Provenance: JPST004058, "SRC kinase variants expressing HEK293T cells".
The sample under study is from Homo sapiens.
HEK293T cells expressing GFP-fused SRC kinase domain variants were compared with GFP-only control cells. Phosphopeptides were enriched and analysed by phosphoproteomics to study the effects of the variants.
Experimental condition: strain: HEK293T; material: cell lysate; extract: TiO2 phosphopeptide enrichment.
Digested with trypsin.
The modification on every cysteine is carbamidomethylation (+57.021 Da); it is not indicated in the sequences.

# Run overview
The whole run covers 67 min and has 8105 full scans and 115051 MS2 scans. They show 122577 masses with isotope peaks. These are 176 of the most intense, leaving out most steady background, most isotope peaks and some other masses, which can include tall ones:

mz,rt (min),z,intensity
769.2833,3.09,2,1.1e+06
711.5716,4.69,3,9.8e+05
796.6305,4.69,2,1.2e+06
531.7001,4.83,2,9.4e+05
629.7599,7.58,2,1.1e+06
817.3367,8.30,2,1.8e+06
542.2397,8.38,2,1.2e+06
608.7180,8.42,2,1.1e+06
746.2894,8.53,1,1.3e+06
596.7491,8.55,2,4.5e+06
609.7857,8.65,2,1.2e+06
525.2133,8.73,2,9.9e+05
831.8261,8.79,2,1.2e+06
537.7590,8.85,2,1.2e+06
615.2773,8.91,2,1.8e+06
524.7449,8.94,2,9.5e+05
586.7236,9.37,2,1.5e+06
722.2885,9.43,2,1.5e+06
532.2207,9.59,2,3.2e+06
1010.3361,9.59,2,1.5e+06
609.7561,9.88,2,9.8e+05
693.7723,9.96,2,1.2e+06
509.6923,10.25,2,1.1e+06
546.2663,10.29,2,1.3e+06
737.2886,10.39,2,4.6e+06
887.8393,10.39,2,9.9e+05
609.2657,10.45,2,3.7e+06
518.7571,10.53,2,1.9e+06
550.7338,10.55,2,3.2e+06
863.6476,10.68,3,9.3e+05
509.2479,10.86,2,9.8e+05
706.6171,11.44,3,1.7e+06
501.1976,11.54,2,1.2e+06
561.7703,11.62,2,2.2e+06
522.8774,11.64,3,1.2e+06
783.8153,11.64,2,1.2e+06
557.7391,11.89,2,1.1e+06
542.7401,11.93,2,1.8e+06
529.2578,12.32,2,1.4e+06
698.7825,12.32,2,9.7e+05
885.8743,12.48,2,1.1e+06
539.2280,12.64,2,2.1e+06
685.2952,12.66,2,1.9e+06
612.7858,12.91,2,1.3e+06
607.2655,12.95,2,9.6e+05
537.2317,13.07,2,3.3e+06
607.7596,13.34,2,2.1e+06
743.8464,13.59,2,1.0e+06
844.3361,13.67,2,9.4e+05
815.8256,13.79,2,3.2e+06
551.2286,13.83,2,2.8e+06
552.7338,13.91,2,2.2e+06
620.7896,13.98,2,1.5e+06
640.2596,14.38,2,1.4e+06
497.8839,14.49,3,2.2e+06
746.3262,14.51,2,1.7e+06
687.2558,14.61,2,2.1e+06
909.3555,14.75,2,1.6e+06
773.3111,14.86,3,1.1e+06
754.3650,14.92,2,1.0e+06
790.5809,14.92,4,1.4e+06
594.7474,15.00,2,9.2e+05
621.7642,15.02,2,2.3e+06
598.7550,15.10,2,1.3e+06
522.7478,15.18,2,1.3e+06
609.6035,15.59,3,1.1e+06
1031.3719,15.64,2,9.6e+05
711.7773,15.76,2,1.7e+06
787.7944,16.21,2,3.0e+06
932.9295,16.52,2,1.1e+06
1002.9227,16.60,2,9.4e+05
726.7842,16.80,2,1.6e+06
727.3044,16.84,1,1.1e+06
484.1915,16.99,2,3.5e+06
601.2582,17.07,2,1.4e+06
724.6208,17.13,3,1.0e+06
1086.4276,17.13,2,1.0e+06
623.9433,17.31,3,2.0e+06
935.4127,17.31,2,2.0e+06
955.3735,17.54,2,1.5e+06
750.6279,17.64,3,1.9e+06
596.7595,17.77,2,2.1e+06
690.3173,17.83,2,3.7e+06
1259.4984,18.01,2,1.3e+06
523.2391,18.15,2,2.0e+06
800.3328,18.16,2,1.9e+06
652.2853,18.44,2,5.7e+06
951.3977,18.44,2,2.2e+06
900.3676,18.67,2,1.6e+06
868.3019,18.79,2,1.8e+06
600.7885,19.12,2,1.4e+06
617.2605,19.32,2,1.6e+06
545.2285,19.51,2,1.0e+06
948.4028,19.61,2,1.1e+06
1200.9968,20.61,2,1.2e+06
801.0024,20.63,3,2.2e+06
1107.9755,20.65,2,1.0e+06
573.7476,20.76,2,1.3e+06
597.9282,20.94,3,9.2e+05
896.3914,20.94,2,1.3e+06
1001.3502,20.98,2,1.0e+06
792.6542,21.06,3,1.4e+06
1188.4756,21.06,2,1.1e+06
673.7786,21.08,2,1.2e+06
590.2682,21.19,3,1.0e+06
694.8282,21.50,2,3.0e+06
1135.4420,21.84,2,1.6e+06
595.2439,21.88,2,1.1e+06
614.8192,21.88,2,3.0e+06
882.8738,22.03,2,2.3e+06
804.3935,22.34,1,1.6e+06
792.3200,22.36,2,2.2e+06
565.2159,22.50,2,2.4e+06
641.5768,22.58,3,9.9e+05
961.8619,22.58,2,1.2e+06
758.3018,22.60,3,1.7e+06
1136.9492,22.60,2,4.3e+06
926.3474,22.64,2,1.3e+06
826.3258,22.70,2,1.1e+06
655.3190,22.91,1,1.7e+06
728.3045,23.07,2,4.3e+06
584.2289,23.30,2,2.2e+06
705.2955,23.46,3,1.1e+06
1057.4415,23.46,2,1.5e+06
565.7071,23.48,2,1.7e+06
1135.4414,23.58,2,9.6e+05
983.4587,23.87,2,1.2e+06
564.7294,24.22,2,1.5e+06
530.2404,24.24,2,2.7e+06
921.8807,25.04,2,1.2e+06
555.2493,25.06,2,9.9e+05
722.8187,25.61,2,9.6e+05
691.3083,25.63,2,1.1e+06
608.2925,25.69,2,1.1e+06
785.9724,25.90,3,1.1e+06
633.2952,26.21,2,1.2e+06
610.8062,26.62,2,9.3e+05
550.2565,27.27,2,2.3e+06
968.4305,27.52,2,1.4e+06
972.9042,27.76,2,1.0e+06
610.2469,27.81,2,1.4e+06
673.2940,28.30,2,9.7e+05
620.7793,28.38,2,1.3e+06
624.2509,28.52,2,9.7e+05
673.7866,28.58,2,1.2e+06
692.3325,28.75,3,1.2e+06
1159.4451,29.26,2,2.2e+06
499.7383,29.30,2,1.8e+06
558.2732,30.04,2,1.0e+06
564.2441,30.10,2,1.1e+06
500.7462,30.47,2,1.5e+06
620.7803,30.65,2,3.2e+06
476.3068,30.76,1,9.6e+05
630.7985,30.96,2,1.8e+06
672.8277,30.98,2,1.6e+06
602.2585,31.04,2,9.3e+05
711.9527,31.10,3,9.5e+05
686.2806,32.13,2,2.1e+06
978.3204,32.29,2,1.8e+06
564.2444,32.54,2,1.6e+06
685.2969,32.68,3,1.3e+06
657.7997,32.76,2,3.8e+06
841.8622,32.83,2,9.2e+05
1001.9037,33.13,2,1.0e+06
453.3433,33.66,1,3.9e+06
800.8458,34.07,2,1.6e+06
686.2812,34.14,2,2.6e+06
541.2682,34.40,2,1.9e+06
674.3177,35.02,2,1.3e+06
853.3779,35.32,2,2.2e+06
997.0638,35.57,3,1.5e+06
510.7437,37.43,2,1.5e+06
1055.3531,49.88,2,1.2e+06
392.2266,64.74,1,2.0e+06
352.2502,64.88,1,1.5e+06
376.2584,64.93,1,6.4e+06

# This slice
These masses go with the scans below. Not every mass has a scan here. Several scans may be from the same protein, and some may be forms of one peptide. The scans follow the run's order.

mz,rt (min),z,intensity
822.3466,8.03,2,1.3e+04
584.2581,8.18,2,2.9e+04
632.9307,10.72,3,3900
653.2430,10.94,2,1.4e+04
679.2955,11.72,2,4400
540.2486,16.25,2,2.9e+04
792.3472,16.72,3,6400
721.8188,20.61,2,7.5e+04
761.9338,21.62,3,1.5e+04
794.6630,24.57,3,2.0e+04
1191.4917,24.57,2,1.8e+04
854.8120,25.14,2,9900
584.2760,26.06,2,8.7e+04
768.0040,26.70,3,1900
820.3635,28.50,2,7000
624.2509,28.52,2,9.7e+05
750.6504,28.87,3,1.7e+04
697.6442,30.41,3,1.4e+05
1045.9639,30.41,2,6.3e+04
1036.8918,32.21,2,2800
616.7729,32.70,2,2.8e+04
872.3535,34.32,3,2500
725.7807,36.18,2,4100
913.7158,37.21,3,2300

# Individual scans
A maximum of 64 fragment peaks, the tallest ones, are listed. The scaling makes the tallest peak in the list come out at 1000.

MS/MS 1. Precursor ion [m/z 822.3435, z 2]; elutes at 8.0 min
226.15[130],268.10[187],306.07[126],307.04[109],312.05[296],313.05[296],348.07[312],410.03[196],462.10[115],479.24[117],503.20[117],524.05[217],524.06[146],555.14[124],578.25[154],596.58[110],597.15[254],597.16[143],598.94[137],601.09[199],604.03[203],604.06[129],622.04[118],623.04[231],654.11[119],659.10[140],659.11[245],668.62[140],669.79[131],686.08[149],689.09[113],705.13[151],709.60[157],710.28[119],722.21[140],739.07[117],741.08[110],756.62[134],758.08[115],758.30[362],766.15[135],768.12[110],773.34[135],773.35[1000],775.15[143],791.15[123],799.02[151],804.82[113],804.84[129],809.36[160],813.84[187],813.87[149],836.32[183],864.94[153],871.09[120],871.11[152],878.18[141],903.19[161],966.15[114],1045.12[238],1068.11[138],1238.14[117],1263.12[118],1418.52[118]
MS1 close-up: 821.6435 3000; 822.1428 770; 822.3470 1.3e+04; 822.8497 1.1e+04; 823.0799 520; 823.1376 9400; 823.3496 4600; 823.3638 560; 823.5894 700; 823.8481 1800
Proposed peptide: KPENS[Phospho]AESNTEETK - 45%; else KPENSAES[Phospho]NTEETK - 10%; else another sequence or form - 45%
From: Protein SAAL1 (SAAL1, Q96ER3), if the peptide is right
Marked peaks for the leading candidate:
- 758.30: y13²⁺
- 773.35: parent-H3PO4²⁺
- 813.84: parent-NH3²⁺
- 836.32: b7
- 1418.52: y12

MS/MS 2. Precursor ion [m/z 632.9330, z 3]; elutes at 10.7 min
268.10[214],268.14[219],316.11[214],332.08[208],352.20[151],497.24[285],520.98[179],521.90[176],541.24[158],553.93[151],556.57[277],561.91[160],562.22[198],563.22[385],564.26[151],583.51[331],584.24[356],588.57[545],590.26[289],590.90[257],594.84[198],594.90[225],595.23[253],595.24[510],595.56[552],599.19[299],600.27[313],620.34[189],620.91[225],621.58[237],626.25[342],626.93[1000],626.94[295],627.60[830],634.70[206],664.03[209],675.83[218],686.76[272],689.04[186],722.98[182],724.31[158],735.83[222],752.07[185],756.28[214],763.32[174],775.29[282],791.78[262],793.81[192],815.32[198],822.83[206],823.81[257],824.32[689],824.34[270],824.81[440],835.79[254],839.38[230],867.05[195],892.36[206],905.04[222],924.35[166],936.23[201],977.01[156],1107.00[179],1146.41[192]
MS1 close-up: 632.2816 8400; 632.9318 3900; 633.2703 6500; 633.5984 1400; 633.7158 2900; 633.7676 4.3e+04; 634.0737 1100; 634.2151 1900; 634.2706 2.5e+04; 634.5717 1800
Proposed peptide: IHTGEKPY[Phospho]ECTHCGK - 40%; else IHTGEKPYECT[Phospho]HCGK - 15%; else another sequence or form - 45%
From: Zinc finger protein 544 (ZNF544, Q6NX49), if the peptide is right
Marked peaks for the leading candidate:
- 352.20: b3
- 595.24: y14³⁺
- 600.27: parent-H3PO4³⁺
- 626.93: parent-H2O³⁺
- 815.32: y13-NH3²⁺
- 823.81: y13²⁺
- 892.36: y14²⁺

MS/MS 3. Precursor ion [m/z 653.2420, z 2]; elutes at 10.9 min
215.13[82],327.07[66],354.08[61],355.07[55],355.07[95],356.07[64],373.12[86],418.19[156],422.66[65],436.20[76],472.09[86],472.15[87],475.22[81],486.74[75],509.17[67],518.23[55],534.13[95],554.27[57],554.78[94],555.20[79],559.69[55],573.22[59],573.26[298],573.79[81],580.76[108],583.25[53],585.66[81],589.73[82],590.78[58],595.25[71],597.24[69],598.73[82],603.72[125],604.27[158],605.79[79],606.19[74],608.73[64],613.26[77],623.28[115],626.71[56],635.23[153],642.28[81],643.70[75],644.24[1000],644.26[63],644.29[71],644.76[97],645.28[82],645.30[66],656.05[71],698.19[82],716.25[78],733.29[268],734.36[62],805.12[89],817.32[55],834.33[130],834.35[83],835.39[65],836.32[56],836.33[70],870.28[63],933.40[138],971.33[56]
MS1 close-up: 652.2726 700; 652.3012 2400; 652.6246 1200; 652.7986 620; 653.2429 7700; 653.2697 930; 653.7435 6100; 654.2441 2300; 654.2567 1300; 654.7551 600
Proposed peptide: EY[Phospho]VTCHTCR - 99%
From: Eukaryotic translation initiation factor 2 subunit 2 (EIF2S2, P20042)
Marked peaks:
- 355.07: b2-H2O
- 418.19: y3-H2O
- 436.20: y3
- 472.15: b3
- 573.26: y4
- 644.24: parent-H2O²⁺
- 716.25: y5-NH3
- 733.29: y5
- 817.32: y6-NH3
- 834.33: y6
- 870.28: b6
- 933.40: y7
- 971.33: b7

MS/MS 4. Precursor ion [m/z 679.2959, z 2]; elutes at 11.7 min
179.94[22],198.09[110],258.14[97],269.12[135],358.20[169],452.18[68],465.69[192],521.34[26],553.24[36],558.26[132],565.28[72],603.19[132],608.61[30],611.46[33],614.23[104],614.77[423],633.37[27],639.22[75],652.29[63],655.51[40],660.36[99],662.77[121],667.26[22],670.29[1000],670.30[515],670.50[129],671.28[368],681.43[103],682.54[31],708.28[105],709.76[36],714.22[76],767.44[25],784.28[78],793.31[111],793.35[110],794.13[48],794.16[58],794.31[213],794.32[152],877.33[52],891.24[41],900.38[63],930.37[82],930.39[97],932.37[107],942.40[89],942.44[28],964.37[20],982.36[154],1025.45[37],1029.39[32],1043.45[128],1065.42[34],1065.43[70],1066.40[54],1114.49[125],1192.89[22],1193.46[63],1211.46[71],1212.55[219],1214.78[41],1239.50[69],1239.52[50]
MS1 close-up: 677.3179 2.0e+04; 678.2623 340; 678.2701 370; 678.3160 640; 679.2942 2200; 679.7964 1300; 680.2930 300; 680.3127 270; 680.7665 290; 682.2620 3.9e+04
Proposed peptide: ENALHSY[Phospho]STQK - 99%
From: TRIO and F-actin-binding protein (TRIOBP, Q9H2D6)
Marked peaks:
- 258.14: y2-NH3
- 358.20: y3-H2O
- 465.69: y7²⁺
- 614.77: y10²⁺
- 670.29: parent-H2O²⁺
- 793.31: y6
- 930.37: y7
- 982.36: b8
- 1025.45: y8-H2O
- 1043.45: y8
- 1114.49: y9
- 1193.46: b10-H2O
- 1211.46: b10

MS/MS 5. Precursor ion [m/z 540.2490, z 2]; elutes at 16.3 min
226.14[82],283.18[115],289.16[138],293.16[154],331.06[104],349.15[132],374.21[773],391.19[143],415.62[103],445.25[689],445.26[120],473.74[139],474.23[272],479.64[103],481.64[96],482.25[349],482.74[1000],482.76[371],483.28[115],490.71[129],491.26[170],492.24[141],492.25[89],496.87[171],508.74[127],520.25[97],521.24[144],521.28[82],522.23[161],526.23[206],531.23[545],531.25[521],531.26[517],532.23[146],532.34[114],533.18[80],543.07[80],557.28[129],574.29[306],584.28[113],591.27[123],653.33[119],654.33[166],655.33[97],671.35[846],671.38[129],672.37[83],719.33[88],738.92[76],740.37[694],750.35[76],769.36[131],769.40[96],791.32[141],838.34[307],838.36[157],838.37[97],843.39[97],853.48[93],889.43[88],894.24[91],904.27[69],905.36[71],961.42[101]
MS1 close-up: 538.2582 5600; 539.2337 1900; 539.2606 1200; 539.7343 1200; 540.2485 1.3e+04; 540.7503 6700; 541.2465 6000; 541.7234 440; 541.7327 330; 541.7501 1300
Proposed peptide: QLS[Phospho]PEAQAR - 99%
From: PHD finger protein 14 (PHF14, O94880)
Marked peaks:
- 374.21: y3
- 445.25: y4
- 491.26: parent-H3PO4²⁺
- 531.25: parent-H2O²⁺
- 574.29: y5
- 653.33: y6-H2O
- 671.35: y6
- 740.37: y7-H3PO4
- 838.34: y7
- 905.36: b8

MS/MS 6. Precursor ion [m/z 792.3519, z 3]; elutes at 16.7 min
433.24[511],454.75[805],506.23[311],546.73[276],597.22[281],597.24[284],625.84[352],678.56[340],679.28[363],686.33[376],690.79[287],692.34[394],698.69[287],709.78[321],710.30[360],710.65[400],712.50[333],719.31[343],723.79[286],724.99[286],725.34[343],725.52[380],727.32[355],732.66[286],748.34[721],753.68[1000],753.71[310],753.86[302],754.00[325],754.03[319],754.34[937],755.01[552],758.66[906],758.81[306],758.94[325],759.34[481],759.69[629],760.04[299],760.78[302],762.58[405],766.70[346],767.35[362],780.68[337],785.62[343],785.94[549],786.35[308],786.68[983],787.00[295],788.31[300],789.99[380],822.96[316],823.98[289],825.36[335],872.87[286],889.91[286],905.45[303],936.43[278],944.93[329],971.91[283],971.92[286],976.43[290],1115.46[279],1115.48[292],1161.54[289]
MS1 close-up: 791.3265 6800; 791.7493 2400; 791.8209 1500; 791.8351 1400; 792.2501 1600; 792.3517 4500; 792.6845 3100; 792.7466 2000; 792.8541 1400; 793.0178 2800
Proposed peptide: DSHEQLNNTSSSS[Phospho]PQHLSAQK - 50%; else DSHEQLNNTSSS[Phospho]SPQHLSAQK - 15%; else DSHEQLNNTSS[Phospho]SSPQHLSAQK - 10%; else DSHEQLNNTS[Phospho]SSSPQHLSAQK - 10%; else another sequence or form - 15%
From: Potassium voltage-gated channel subfamily B member 2 (KCNB2, Q92953), if the peptide is right
Marked peaks for the leading candidate:
- 433.24: y4
- 454.75: y8²⁺
- 597.22: b5
- 710.30: b6
- 719.31: y13²⁺
- 724.99: y19³⁺
- 759.69: parent-H3PO4³⁺
- 767.35: y14-H2O²⁺
- 786.35: parent-H2O³⁺
- 786.68: parent-NH3³⁺
- 889.91: y16²⁺
- 944.93: y17-H2O²⁺
- 971.91: b17²⁺

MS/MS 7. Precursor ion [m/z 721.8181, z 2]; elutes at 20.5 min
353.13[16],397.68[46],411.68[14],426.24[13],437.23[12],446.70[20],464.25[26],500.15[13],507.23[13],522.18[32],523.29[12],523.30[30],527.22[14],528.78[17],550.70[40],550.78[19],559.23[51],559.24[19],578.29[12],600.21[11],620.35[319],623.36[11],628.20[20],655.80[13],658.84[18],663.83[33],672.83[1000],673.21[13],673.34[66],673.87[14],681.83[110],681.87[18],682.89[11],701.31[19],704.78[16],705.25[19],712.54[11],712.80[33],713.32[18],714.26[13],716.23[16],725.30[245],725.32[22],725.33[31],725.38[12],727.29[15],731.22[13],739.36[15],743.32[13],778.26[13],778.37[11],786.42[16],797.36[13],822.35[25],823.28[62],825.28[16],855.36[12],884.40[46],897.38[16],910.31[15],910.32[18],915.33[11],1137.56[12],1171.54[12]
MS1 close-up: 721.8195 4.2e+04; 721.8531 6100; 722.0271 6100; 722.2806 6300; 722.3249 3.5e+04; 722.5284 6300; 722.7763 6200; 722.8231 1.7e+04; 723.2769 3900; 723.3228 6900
Proposed peptide: [Acetyl]-MDRNPS[Phospho]PPPPGR - 90%
From: Protein SAAL1 (SAAL1, Q96ER3)
Marked peaks:
- 411.68: b7-H3PO4²⁺
- 426.24: y4
- 523.30: y5
- 528.78: y10-H3PO4²⁺
- 559.23: b4
- 620.35: y6
- 672.83: parent-H3PO4²⁺
- 712.80: parent-H2O²⁺
- 725.30: b6-H3PO4
- 786.42: y8-H3PO4
- 822.35: b7-H3PO4
- 823.28: b6
- 884.40: y8

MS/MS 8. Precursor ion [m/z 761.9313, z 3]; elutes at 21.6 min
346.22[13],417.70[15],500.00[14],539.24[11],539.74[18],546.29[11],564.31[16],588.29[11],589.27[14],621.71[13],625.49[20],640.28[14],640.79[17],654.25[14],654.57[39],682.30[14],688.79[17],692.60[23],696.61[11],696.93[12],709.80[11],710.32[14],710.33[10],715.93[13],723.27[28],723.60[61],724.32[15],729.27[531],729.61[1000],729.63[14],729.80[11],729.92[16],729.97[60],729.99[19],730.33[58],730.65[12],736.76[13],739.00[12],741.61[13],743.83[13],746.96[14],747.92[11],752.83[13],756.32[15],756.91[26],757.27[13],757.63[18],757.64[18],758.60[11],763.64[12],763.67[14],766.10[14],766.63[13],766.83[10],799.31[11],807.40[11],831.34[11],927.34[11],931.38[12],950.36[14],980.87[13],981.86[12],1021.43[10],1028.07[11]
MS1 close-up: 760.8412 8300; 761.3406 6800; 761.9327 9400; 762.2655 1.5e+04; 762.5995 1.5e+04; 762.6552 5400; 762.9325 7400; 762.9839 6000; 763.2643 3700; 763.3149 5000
Proposed peptide: [Acetyl]-S[Phospho]NGY[Phospho]EDHMAEDCRGDIGR - 60%; else another sequence or form - 40%
From: ELAV-like protein 1 (ELAVL1, Q15717), if the peptide is right
Marked peaks:
- 539.24: y9²⁺
- 640.28: y11²⁺
- 654.25: y16³⁺
- 729.27: parent-H3PO4³⁺
- 729.61: parent-H3PO4³⁺+i
- 980.87: y16²⁺

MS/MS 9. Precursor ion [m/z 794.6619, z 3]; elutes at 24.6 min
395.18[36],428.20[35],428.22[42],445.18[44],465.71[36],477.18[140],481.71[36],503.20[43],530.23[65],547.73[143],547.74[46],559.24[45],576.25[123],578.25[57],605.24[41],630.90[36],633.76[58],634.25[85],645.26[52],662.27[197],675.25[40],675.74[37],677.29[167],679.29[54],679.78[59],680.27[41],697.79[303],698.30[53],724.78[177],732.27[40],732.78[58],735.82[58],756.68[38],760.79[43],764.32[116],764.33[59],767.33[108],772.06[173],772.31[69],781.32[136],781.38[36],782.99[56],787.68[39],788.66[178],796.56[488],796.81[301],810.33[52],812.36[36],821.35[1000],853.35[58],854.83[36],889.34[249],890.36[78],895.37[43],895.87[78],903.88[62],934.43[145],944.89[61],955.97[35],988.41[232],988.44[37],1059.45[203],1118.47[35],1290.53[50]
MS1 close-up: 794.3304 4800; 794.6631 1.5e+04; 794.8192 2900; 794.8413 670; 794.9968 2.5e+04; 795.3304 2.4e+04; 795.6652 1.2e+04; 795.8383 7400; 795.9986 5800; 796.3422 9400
Proposed peptide: DKEEEEEVAGGDCIGSTVY[Phospho]SK - 99%
From: Protein SAAL1 (SAAL1, Q96ER3)
Marked peaks:
- 445.18: b7²⁺
- 477.18: y3
- 530.23: b9²⁺
- 547.73: y9²⁺
- 576.25: y4
- 578.25: b11-H2O²⁺
- 605.24: y10²⁺
- 633.76: y11²⁺
- 634.25: y11²⁺+i
- 662.27: y12²⁺
- 677.29: y5
- 697.79: y13²⁺
- 724.78: b13²⁺
- 764.32: y6
- 772.31: b14-H2O²⁺
- 781.32: b14²⁺
- 788.66: parent-H2O³⁺
- 821.35: y7
- 853.35: b16²⁺
- 889.34: b7
- 895.37: b17-NH3²⁺
- 895.87: b17-NH3²⁺+i
- 903.88: b17²⁺
- 934.43: y8
- 944.89: b18-NH3²⁺
- 988.41: b8
- 1059.45: b9

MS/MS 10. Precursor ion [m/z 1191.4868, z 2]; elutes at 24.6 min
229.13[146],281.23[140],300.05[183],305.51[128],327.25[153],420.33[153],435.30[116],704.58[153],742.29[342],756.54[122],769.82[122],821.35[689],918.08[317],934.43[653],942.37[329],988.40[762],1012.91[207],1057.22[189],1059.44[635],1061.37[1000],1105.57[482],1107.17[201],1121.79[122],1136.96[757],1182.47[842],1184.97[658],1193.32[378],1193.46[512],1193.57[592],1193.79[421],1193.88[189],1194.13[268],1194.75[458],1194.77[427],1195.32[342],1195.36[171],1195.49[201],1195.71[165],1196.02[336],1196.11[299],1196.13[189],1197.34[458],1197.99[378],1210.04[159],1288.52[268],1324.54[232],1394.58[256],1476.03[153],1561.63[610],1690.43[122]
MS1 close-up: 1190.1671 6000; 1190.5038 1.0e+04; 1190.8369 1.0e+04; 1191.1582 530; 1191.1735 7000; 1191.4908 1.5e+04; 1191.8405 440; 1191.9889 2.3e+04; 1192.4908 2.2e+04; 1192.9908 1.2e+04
Same neutral mass as scan 9, in a different charge state and at about the same time. The peaks in common include scan 9's b8, b9, y7 and y8.
Proposed peptide: DKEEEEEVAGGDCIGSTVY[Phospho]SK - 90%
From: Protein SAAL1 (SAAL1, Q96ER3)
Marked peaks:
- 742.29: b6-H2O
- 821.35: y7
- 934.43: y8
- 988.40: b8
- 1059.44: b9
- 1182.47: parent-H2O²⁺
- 1288.52: b12
- 1394.58: y13
- 1561.63: b14

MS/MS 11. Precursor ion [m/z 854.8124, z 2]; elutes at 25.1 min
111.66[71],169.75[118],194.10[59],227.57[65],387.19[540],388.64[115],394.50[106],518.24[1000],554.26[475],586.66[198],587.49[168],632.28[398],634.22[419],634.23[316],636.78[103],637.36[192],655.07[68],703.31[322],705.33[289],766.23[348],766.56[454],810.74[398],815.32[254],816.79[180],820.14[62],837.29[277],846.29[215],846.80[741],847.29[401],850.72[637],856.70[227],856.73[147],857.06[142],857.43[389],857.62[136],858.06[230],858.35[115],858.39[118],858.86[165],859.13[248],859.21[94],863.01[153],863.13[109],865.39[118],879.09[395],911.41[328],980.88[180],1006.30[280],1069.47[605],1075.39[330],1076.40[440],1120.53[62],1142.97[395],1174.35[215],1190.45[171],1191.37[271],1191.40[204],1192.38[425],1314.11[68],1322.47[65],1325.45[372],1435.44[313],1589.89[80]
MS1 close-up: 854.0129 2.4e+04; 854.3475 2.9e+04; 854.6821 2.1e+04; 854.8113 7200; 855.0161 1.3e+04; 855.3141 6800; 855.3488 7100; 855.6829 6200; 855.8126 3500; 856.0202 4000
Proposed peptide: KFY[Phospho]DY[Phospho]EANMPDR - 90%
From: Uncharacterized protein NKAPD1 (NKAPD1, Q6ZUT1)
Marked peaks:
- 387.19: y3
- 518.24: y4
- 632.28: y5
- 634.22: b4
- 703.31: y6
- 846.29: parent-NH3²⁺
- 1006.30: b6
- 1075.39: y8
- 1174.35: b8-NH3
- 1191.37: b8

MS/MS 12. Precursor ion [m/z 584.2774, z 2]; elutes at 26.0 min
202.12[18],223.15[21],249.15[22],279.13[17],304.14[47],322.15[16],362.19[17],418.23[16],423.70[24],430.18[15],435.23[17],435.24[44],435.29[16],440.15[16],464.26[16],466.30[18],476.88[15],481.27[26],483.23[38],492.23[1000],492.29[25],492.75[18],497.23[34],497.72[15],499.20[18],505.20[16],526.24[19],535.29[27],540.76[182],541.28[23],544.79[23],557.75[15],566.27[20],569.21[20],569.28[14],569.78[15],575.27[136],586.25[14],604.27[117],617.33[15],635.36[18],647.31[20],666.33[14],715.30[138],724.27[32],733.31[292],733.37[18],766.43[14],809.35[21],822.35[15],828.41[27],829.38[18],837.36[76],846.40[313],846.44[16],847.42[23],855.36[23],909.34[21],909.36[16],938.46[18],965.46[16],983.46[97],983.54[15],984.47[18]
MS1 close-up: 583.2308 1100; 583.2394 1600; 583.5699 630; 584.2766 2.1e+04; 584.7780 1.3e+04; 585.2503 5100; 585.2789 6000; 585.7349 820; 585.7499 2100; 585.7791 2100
Proposed peptide: SPHIETY[Phospho]LK - 99%
From: Nucleolar GTP-binding protein 2 (GNL2, Q13823)
Marked peaks:
- 304.14: b3-H2O
- 322.15: b3
- 423.70: y6²⁺
- 483.23: y7-H2O²⁺
- 492.23: y7²⁺
- 535.29: parent-H3PO4²⁺
- 540.76: y8²⁺
- 575.27: parent-H2O²⁺
- 604.27: y4
- 647.31: b6-H2O
- 715.30: y5-H2O
- 733.31: y5
- 829.38: y6-NH3
- 846.40: y6
- 983.46: y7

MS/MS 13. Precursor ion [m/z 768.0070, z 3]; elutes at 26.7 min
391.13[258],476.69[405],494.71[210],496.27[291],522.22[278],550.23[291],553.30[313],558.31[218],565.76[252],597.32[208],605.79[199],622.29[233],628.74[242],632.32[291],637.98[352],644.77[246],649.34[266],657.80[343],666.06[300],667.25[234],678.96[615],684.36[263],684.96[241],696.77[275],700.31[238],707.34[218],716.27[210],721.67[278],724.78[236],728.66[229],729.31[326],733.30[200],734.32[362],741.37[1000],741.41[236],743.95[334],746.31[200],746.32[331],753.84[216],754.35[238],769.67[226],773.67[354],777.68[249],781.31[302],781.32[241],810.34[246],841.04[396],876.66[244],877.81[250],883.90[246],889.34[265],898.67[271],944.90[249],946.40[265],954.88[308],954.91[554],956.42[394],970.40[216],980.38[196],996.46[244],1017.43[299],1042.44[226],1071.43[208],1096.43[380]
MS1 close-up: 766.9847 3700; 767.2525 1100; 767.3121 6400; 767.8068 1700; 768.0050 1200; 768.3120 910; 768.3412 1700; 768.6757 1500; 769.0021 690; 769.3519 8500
Compared with scan 9, this peptide measures about 79.96 Da lighter. The peaks in common include that scan's b7, b13²⁺ and b14²⁺. Shifted by that mass, divided by the ion's charge: scan 9's y4 to 496.27, y5 to 597.32, y6 to 684.36, y7 to 741.37, y12²⁺ to 622.29.
Proposed peptide: DKEEEEEVAGGDCIGSTVYSK - 90%
From: Protein SAAL1 (SAAL1, Q96ER3)
Marked peaks:
- 494.71: b8²⁺
- 496.27: y4
- 550.23: b10-NH3²⁺
- 597.32: y5
- 622.29: y12²⁺
- 644.77: b12²⁺
- 657.80: y13²⁺
- 684.36: y6
- 707.34: y14²⁺
- 716.27: b13-NH3²⁺
- 724.78: b13²⁺
- 741.37: y7
- 781.32: b14²⁺
- 889.34: b7
- 944.90: b18-NH3²⁺
- 956.42: y18-H2O²⁺
- 970.40: b8-H2O
- 996.46: y9-H2O

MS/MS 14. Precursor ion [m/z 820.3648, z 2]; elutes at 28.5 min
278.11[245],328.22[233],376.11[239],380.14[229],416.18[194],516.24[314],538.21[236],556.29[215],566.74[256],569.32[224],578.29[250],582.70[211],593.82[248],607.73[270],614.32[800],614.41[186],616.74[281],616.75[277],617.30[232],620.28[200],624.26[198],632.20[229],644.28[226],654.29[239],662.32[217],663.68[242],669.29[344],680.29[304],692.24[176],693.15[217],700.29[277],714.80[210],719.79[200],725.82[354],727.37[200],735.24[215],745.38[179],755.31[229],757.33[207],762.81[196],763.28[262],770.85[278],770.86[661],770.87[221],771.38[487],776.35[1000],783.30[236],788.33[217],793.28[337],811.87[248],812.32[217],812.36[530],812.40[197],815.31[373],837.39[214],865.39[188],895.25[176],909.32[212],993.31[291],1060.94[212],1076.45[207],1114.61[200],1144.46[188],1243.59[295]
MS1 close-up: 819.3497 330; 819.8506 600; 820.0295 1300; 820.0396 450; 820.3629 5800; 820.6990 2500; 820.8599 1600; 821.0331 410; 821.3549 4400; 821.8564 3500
Proposed peptide: LASEYNWGGPESSDK - 60%; else another sequence or form - 40%
From: N-terminal kinase-like protein (SCYL1, Q96KG9), if the peptide is right
Marked peaks:
- 620.28: y11²⁺
- 644.28: y6-H2O
- 719.79: y13-NH3²⁺
- 755.31: y14-NH3²⁺
- 776.35: y8
- 1076.45: y10

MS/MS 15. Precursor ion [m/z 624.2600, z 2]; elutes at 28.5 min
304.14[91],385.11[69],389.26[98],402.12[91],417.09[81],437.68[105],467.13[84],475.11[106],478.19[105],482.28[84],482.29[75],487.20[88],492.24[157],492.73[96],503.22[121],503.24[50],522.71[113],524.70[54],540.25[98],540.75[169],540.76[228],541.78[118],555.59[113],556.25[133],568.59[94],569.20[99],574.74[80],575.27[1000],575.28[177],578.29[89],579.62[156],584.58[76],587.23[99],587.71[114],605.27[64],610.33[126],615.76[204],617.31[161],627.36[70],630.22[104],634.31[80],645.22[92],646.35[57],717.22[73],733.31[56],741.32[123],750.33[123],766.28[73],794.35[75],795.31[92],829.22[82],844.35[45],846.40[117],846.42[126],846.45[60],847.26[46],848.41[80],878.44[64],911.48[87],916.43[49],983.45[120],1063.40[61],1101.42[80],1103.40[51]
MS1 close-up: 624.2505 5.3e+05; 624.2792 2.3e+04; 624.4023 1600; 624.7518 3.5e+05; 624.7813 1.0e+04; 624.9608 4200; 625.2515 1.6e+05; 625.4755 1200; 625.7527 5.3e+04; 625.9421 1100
Against scan 12, this peptide measures about 79.97 Da heavier. The peaks in common include that scan's y5, y6, y7, y7²⁺ and y8²⁺. Moved by the same mass: that scan's b3 to 402.12.
Proposed peptide: S[Phospho]PHIETY[Phospho]LK - 99%
From: Nucleolar GTP-binding protein 2 (GNL2, Q13823)
Marked peaks:
- 304.14: b3-H3PO4
- 402.12: b3
- 492.24: y7²⁺
- 503.22: y3
- 540.76: y8²⁺
- 575.27: parent-H3PO4²⁺
- 578.29: int(PHIET)
- 615.76: parent-NH3²⁺
- 733.31: y5
- 846.40: y6
- 983.45: y7
- 1101.42: b8

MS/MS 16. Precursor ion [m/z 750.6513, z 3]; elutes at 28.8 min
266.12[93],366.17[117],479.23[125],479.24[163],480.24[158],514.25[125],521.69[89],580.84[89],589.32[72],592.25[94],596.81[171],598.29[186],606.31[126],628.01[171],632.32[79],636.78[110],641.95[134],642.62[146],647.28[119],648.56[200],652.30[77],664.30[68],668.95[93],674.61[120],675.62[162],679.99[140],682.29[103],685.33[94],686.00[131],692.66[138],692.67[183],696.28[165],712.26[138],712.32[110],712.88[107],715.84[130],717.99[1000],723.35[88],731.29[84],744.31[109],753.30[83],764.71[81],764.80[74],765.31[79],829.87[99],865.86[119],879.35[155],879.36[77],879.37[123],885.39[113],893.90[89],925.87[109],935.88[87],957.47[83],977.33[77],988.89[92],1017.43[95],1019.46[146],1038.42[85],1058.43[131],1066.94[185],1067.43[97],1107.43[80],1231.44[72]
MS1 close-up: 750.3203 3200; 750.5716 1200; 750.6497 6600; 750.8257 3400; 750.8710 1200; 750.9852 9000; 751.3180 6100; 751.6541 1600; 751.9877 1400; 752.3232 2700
Proposed peptide: DLHQPSLS[Phospho]PAS[Phospho]PHSQGFER - 55%; else DLHQPS[Phospho]LSPAS[Phospho]PHSQGFER - 20%; else DLHQPS[Phospho]LS[Phospho]PASPHSQGFER - 15%
From: Oxysterol-binding protein-related protein 8 (OSBPL8, Q9BZF1)
Marked peaks for the leading candidate:
- 366.17: b3
- 479.23: y8²⁺
- 479.24: b9-H3PO4²⁺
- 674.61: y17³⁺
- 717.99: parent-H3PO4³⁺
- 723.35: y6
- 829.87: y15-H3PO4²⁺
- 893.90: y16-H3PO4²⁺
- 957.47: y8
- 1038.42: b18²⁺
- 1107.43: y9-NH3

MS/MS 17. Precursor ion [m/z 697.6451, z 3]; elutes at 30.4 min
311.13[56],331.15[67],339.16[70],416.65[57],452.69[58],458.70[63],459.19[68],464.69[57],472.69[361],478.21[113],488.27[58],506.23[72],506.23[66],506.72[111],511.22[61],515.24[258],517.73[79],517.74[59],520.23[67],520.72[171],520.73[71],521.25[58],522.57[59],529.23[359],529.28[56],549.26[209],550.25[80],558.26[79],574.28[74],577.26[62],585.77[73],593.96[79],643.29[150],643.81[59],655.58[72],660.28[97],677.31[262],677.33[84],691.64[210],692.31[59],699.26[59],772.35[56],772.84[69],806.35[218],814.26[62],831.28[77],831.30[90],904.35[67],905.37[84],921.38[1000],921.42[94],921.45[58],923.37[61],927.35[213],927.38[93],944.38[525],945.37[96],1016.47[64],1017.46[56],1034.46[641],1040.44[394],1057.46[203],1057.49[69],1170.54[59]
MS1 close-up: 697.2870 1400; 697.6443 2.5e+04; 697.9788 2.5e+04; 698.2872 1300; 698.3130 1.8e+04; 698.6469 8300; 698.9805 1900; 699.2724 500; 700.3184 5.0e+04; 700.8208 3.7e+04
Proposed peptide: QDTKY[Phospho]DLILDEQAEDSK - 99%
From: Peptidyl-prolyl cis-trans isomerase-like 4 (PPIL4, Q8WUA2)
Marked peaks:
- 339.16: y6²⁺
- 452.69: y8-NH3²⁺
- 472.69: b7²⁺
- 478.21: y4
- 517.73: y9²⁺
- 520.23: b8-H2O²⁺
- 520.72: b8-NH3²⁺
- 520.73: b8-H2O²⁺+i
- 529.23: b8²⁺
- 549.26: y5
- 574.28: y10²⁺
- 577.26: b9-NH3²⁺
- 585.77: b9²⁺
- 643.29: b10²⁺
- 660.28: y6-NH3
- 677.31: y6
- 691.64: parent-H2O³⁺
- 806.35: y7
- 814.26: b6-NH3
- 831.30: b6
- 904.35: y8-NH3
- 921.38: y8
- 927.35: b7-NH3
- 944.38: b7
- 1016.47: y9-H2O
- 1034.46: y9
- 1040.44: b8-NH3
- 1057.46: b8
- 1170.54: b9

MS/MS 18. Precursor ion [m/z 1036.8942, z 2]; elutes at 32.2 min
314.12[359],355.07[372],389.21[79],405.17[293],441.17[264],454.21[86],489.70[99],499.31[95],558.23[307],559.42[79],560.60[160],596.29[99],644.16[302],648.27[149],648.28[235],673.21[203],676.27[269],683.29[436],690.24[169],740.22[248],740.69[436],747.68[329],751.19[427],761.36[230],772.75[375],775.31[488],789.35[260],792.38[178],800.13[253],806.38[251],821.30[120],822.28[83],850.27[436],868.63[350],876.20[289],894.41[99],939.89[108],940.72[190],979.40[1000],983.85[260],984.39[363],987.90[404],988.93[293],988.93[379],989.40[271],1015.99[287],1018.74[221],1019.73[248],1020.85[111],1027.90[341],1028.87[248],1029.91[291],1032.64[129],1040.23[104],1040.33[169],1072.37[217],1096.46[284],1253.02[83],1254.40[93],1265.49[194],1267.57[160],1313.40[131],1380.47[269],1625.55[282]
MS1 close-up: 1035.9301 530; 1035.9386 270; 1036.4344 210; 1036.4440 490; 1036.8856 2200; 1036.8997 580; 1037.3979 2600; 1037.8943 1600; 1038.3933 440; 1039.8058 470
Proposed peptide: QTGYGWICQECDSS[Phospho]SSK - 25%; else QTGYGWICQECDSSSS[Phospho]K - 20%; else QTGYGWICQECDSSS[Phospho]SK - 20%; else QTGYGWICQECDS[Phospho]SSSK - 20%
From: PHD finger protein 14 (PHF14, O94880)
Marked peaks for the leading candidate:
- 441.17: y8-H3PO4²⁺
- 673.21: y6-NH3
- 676.27: b6-NH3
- 690.24: y6
- 789.35: b7-NH3
- 806.38: b7
- 850.27: y7
- 987.90: parent-H3PO4²⁺
- 1027.90: parent-H2O²⁺
- 1380.47: y11

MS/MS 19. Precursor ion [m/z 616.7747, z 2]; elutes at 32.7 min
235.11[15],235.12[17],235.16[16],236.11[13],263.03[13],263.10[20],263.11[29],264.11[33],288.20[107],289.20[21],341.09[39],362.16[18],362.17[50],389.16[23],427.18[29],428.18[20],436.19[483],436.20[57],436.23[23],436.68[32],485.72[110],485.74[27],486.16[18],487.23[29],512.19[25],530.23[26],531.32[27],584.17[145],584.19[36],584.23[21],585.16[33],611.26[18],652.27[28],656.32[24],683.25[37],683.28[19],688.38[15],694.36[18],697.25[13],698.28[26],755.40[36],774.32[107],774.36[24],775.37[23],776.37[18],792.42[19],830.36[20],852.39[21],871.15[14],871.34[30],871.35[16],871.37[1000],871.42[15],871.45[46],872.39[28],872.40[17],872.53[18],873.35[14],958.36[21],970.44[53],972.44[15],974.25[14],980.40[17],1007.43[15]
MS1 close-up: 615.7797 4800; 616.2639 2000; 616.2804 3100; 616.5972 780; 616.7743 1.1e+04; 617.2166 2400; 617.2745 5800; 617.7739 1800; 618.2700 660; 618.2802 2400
Proposed peptide: DFVPY[Phospho]QDIR - 95%
From: Peptidyl-prolyl cis-trans isomerase-like 4 (PPIL4, Q8WUA2)
Marked peaks:
- 235.11: a2
- 263.10: b2
- 288.20: y2
- 341.09: int(PY[Phospho])
- 362.17: b3
- 427.18: y6-H2O²⁺
- 436.19: y6²⁺
- 485.72: y7²⁺
- 584.17: int(PY[Phospho]QD)
- 697.25: int(PY[Phospho]QDI)
- 774.32: y5
- 871.37: y6
- 970.44: y7

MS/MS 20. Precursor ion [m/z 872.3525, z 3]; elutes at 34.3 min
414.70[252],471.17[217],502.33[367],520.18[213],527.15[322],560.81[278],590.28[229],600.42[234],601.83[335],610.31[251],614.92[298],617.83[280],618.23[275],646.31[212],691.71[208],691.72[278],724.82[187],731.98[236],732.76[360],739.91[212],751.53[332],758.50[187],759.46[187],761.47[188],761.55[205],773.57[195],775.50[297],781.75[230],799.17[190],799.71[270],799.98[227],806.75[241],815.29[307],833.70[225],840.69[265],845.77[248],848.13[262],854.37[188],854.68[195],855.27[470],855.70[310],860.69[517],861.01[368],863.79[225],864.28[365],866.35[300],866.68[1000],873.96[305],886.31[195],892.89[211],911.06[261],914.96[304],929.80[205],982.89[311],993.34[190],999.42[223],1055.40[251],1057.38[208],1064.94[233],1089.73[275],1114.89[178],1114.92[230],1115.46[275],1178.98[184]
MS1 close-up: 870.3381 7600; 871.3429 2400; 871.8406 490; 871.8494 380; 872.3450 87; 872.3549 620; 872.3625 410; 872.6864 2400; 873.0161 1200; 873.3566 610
Proposed peptide: EETEENSHCDANT[Phospho]EMQQILTR - 45%; else EETEENS[Phospho]HCDANTEMQQILTR - 40%
From: Nucleolar GTP-binding protein 2 (GNL2, Q13823)
Marked peaks for the leading candidate:
- 471.17: b4-H2O
- 502.33: y4
- 618.23: b5
- 855.27: b14-NH3²⁺
- 863.79: b14²⁺
- 864.28: b14²⁺+i
- 866.35: parent-H2O³⁺
- 866.68: parent-NH3³⁺
- 993.34: b16²⁺
- 999.42: y16²⁺
- 1055.40: y17-NH3²⁺
- 1178.98: y19²⁺

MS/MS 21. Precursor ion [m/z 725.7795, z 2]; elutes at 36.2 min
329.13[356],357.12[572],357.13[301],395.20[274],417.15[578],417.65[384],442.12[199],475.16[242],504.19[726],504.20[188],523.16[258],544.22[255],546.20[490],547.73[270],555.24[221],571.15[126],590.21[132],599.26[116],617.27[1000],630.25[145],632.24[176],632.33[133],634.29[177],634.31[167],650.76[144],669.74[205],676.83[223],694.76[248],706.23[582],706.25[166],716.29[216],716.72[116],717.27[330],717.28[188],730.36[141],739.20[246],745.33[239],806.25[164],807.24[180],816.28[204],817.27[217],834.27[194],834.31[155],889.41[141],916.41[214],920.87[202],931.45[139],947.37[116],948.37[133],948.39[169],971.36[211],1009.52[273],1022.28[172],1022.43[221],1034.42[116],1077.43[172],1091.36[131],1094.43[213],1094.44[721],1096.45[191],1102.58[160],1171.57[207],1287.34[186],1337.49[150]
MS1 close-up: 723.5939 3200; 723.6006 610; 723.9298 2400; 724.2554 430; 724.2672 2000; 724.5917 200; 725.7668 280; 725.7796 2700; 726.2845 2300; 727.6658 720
Proposed peptide: LY[Phospho]FLQCETCH - 99%
From: Eukaryotic translation initiation factor 2 subunit 2 (EIF2S2, P20042)
Marked peaks:
- 329.13: a2
- 357.12: b2
- 417.15: y3
- 417.65: y6²⁺
- 504.19: b3
- 546.20: y4
- 547.73: y8²⁺
- 599.26: b4-H2O
- 617.27: b4
- 706.23: y5
- 717.27: parent-NH3²⁺
- 745.33: b5
- 816.28: y6-H2O
- 817.27: y6-NH3
- 834.27: y6
- 947.37: y7
- 1034.42: b7
- 1094.44: y8
- 1337.49: y9

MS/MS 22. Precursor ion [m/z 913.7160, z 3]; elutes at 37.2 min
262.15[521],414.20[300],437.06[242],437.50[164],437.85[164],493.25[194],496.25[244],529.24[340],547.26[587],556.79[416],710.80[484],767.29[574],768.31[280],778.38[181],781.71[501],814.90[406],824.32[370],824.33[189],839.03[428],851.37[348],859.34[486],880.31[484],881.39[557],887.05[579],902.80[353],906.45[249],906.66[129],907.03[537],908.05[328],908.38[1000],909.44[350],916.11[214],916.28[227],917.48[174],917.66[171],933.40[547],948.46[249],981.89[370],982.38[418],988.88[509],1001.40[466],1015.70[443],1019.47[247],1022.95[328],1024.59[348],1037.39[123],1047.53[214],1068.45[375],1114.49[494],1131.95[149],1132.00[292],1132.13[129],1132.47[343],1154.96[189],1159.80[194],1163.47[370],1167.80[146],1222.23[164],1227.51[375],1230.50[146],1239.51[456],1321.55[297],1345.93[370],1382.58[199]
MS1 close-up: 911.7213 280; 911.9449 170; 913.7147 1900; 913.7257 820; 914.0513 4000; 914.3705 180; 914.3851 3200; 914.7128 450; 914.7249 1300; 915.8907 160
Proposed peptide: PSTQPRPDS[Phospho]WGEDNWEGLETDSR - 80%; else another sequence or form - 20%
From: N-terminal kinase-like protein (SCYL1, Q96KG9), if the peptide is right
Marked peaks:
- 262.15: y2
- 414.20: b4
- 767.29: b13²⁺
- 824.32: b14²⁺
- 908.05: parent-NH3³⁺
- 908.38: parent-NH3³⁺+i
- 948.46: b9-H3PO4
- 981.89: b16²⁺
- 1001.40: b17-H2O²⁺
- 1114.49: y19-H3PO4²⁺
- 1154.96: y19-NH3²⁺
- 1163.47: y19²⁺
- 1227.51: y20²⁺
- 1230.50: b21-H2O²⁺
- 1239.51: b21²⁺
- 1321.55: y11

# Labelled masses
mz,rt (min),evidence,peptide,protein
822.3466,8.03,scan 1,KPENS[Phospho]AESNTEETK (only a guess),"SAAL1, if the peptide is right"
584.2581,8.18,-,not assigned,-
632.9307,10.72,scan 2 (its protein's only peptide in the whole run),IHTGEKPY[Phospho]ECTHCGK (only a guess),"ZNF544, if the peptide is right (rests on one peptide)"
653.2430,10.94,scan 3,EY[Phospho]VTCHTCR,EIF2S2
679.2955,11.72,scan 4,ENALHSY[Phospho]STQK,TRIOBP
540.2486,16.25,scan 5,QLS[Phospho]PEAQAR,PHF14
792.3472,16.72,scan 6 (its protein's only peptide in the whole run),DSHEQLNNTSSSS[Phospho]PQHLSAQK (uncertain),"KCNB2, if the peptide is right (rests on one peptide)"
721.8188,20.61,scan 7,[Acetyl]-MDRNPS[Phospho]PPPPGR,SAAL1
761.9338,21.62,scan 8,[Acetyl]-S[Phospho]NGY[Phospho]EDHMAEDCRGDIGR (uncertain),"ELAVL1, if the peptide is right"
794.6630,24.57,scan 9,DKEEEEEVAGGDCIGSTVY[Phospho]SK,SAAL1
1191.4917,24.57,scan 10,DKEEEEEVAGGDCIGSTVY[Phospho]SK,SAAL1
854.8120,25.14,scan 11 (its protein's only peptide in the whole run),KFY[Phospho]DY[Phospho]EANMPDR,NKAPD1 (rests on one peptide)
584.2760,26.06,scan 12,SPHIETY[Phospho]LK,GNL2
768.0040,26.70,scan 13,DKEEEEEVAGGDCIGSTVYSK,SAAL1
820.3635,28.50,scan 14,LASEYNWGGPESSDK (uncertain),"SCYL1, if the peptide is right"
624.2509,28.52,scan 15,S[Phospho]PHIETY[Phospho]LK,GNL2
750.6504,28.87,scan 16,DLHQPSLS[Phospho]PAS[Phospho]PHSQGFER (site uncertain),OSBPL8
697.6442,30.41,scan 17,QDTKY[Phospho]DLILDEQAEDSK,PPIL4
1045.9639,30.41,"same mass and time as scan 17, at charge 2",QDTKY[Phospho]DLILDEQAEDSK,PPIL4
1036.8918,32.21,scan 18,QTGYGWICQECDSS[Phospho]SSK (site uncertain),PHF14
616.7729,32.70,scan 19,DFVPY[Phospho]QDIR,PPIL4
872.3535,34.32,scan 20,EETEENSHCDANT[Phospho]EMQQILTR (site uncertain),GNL2
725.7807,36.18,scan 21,LY[Phospho]FLQCETCH,EIF2S2
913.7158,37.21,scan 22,PSTQPRPDS[Phospho]WGEDNWEGLETDSR (uncertain),"SCYL1, if the peptide is right"

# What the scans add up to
- Scans 3 and 21: 2 peptides of Eukaryotic translation initiation factor 2 subunit 2 (EIF2S2, P20042). These scans cover residues 277-285 and 297-306 of its 333 residues.
- Scans 5 and 18: 2 peptides of PHD finger protein 14 (PHF14, O94880). These scans cover residues 528-536 and 908-924 of its 948 residues.
- Scans 7, 9, 10 and 13: 2 peptides of Protein SAAL1 (SAAL1, Q96ER3). These scans cover residues 1-33 of its 474 residues. Scan 1 may belong here too.
- Scans 12, 15 and 20: 2 peptides of Nucleolar GTP-binding protein 2 (GNL2, Q13823). These scans cover residues 234-242 and 508-528 of its 731 residues.
- Scans 17 and 19: 2 peptides of Peptidyl-prolyl cis-trans isomerase-like 4 (PPIL4, Q8WUA2). These scans cover residues 147-155 and 359-375 of its 492 residues.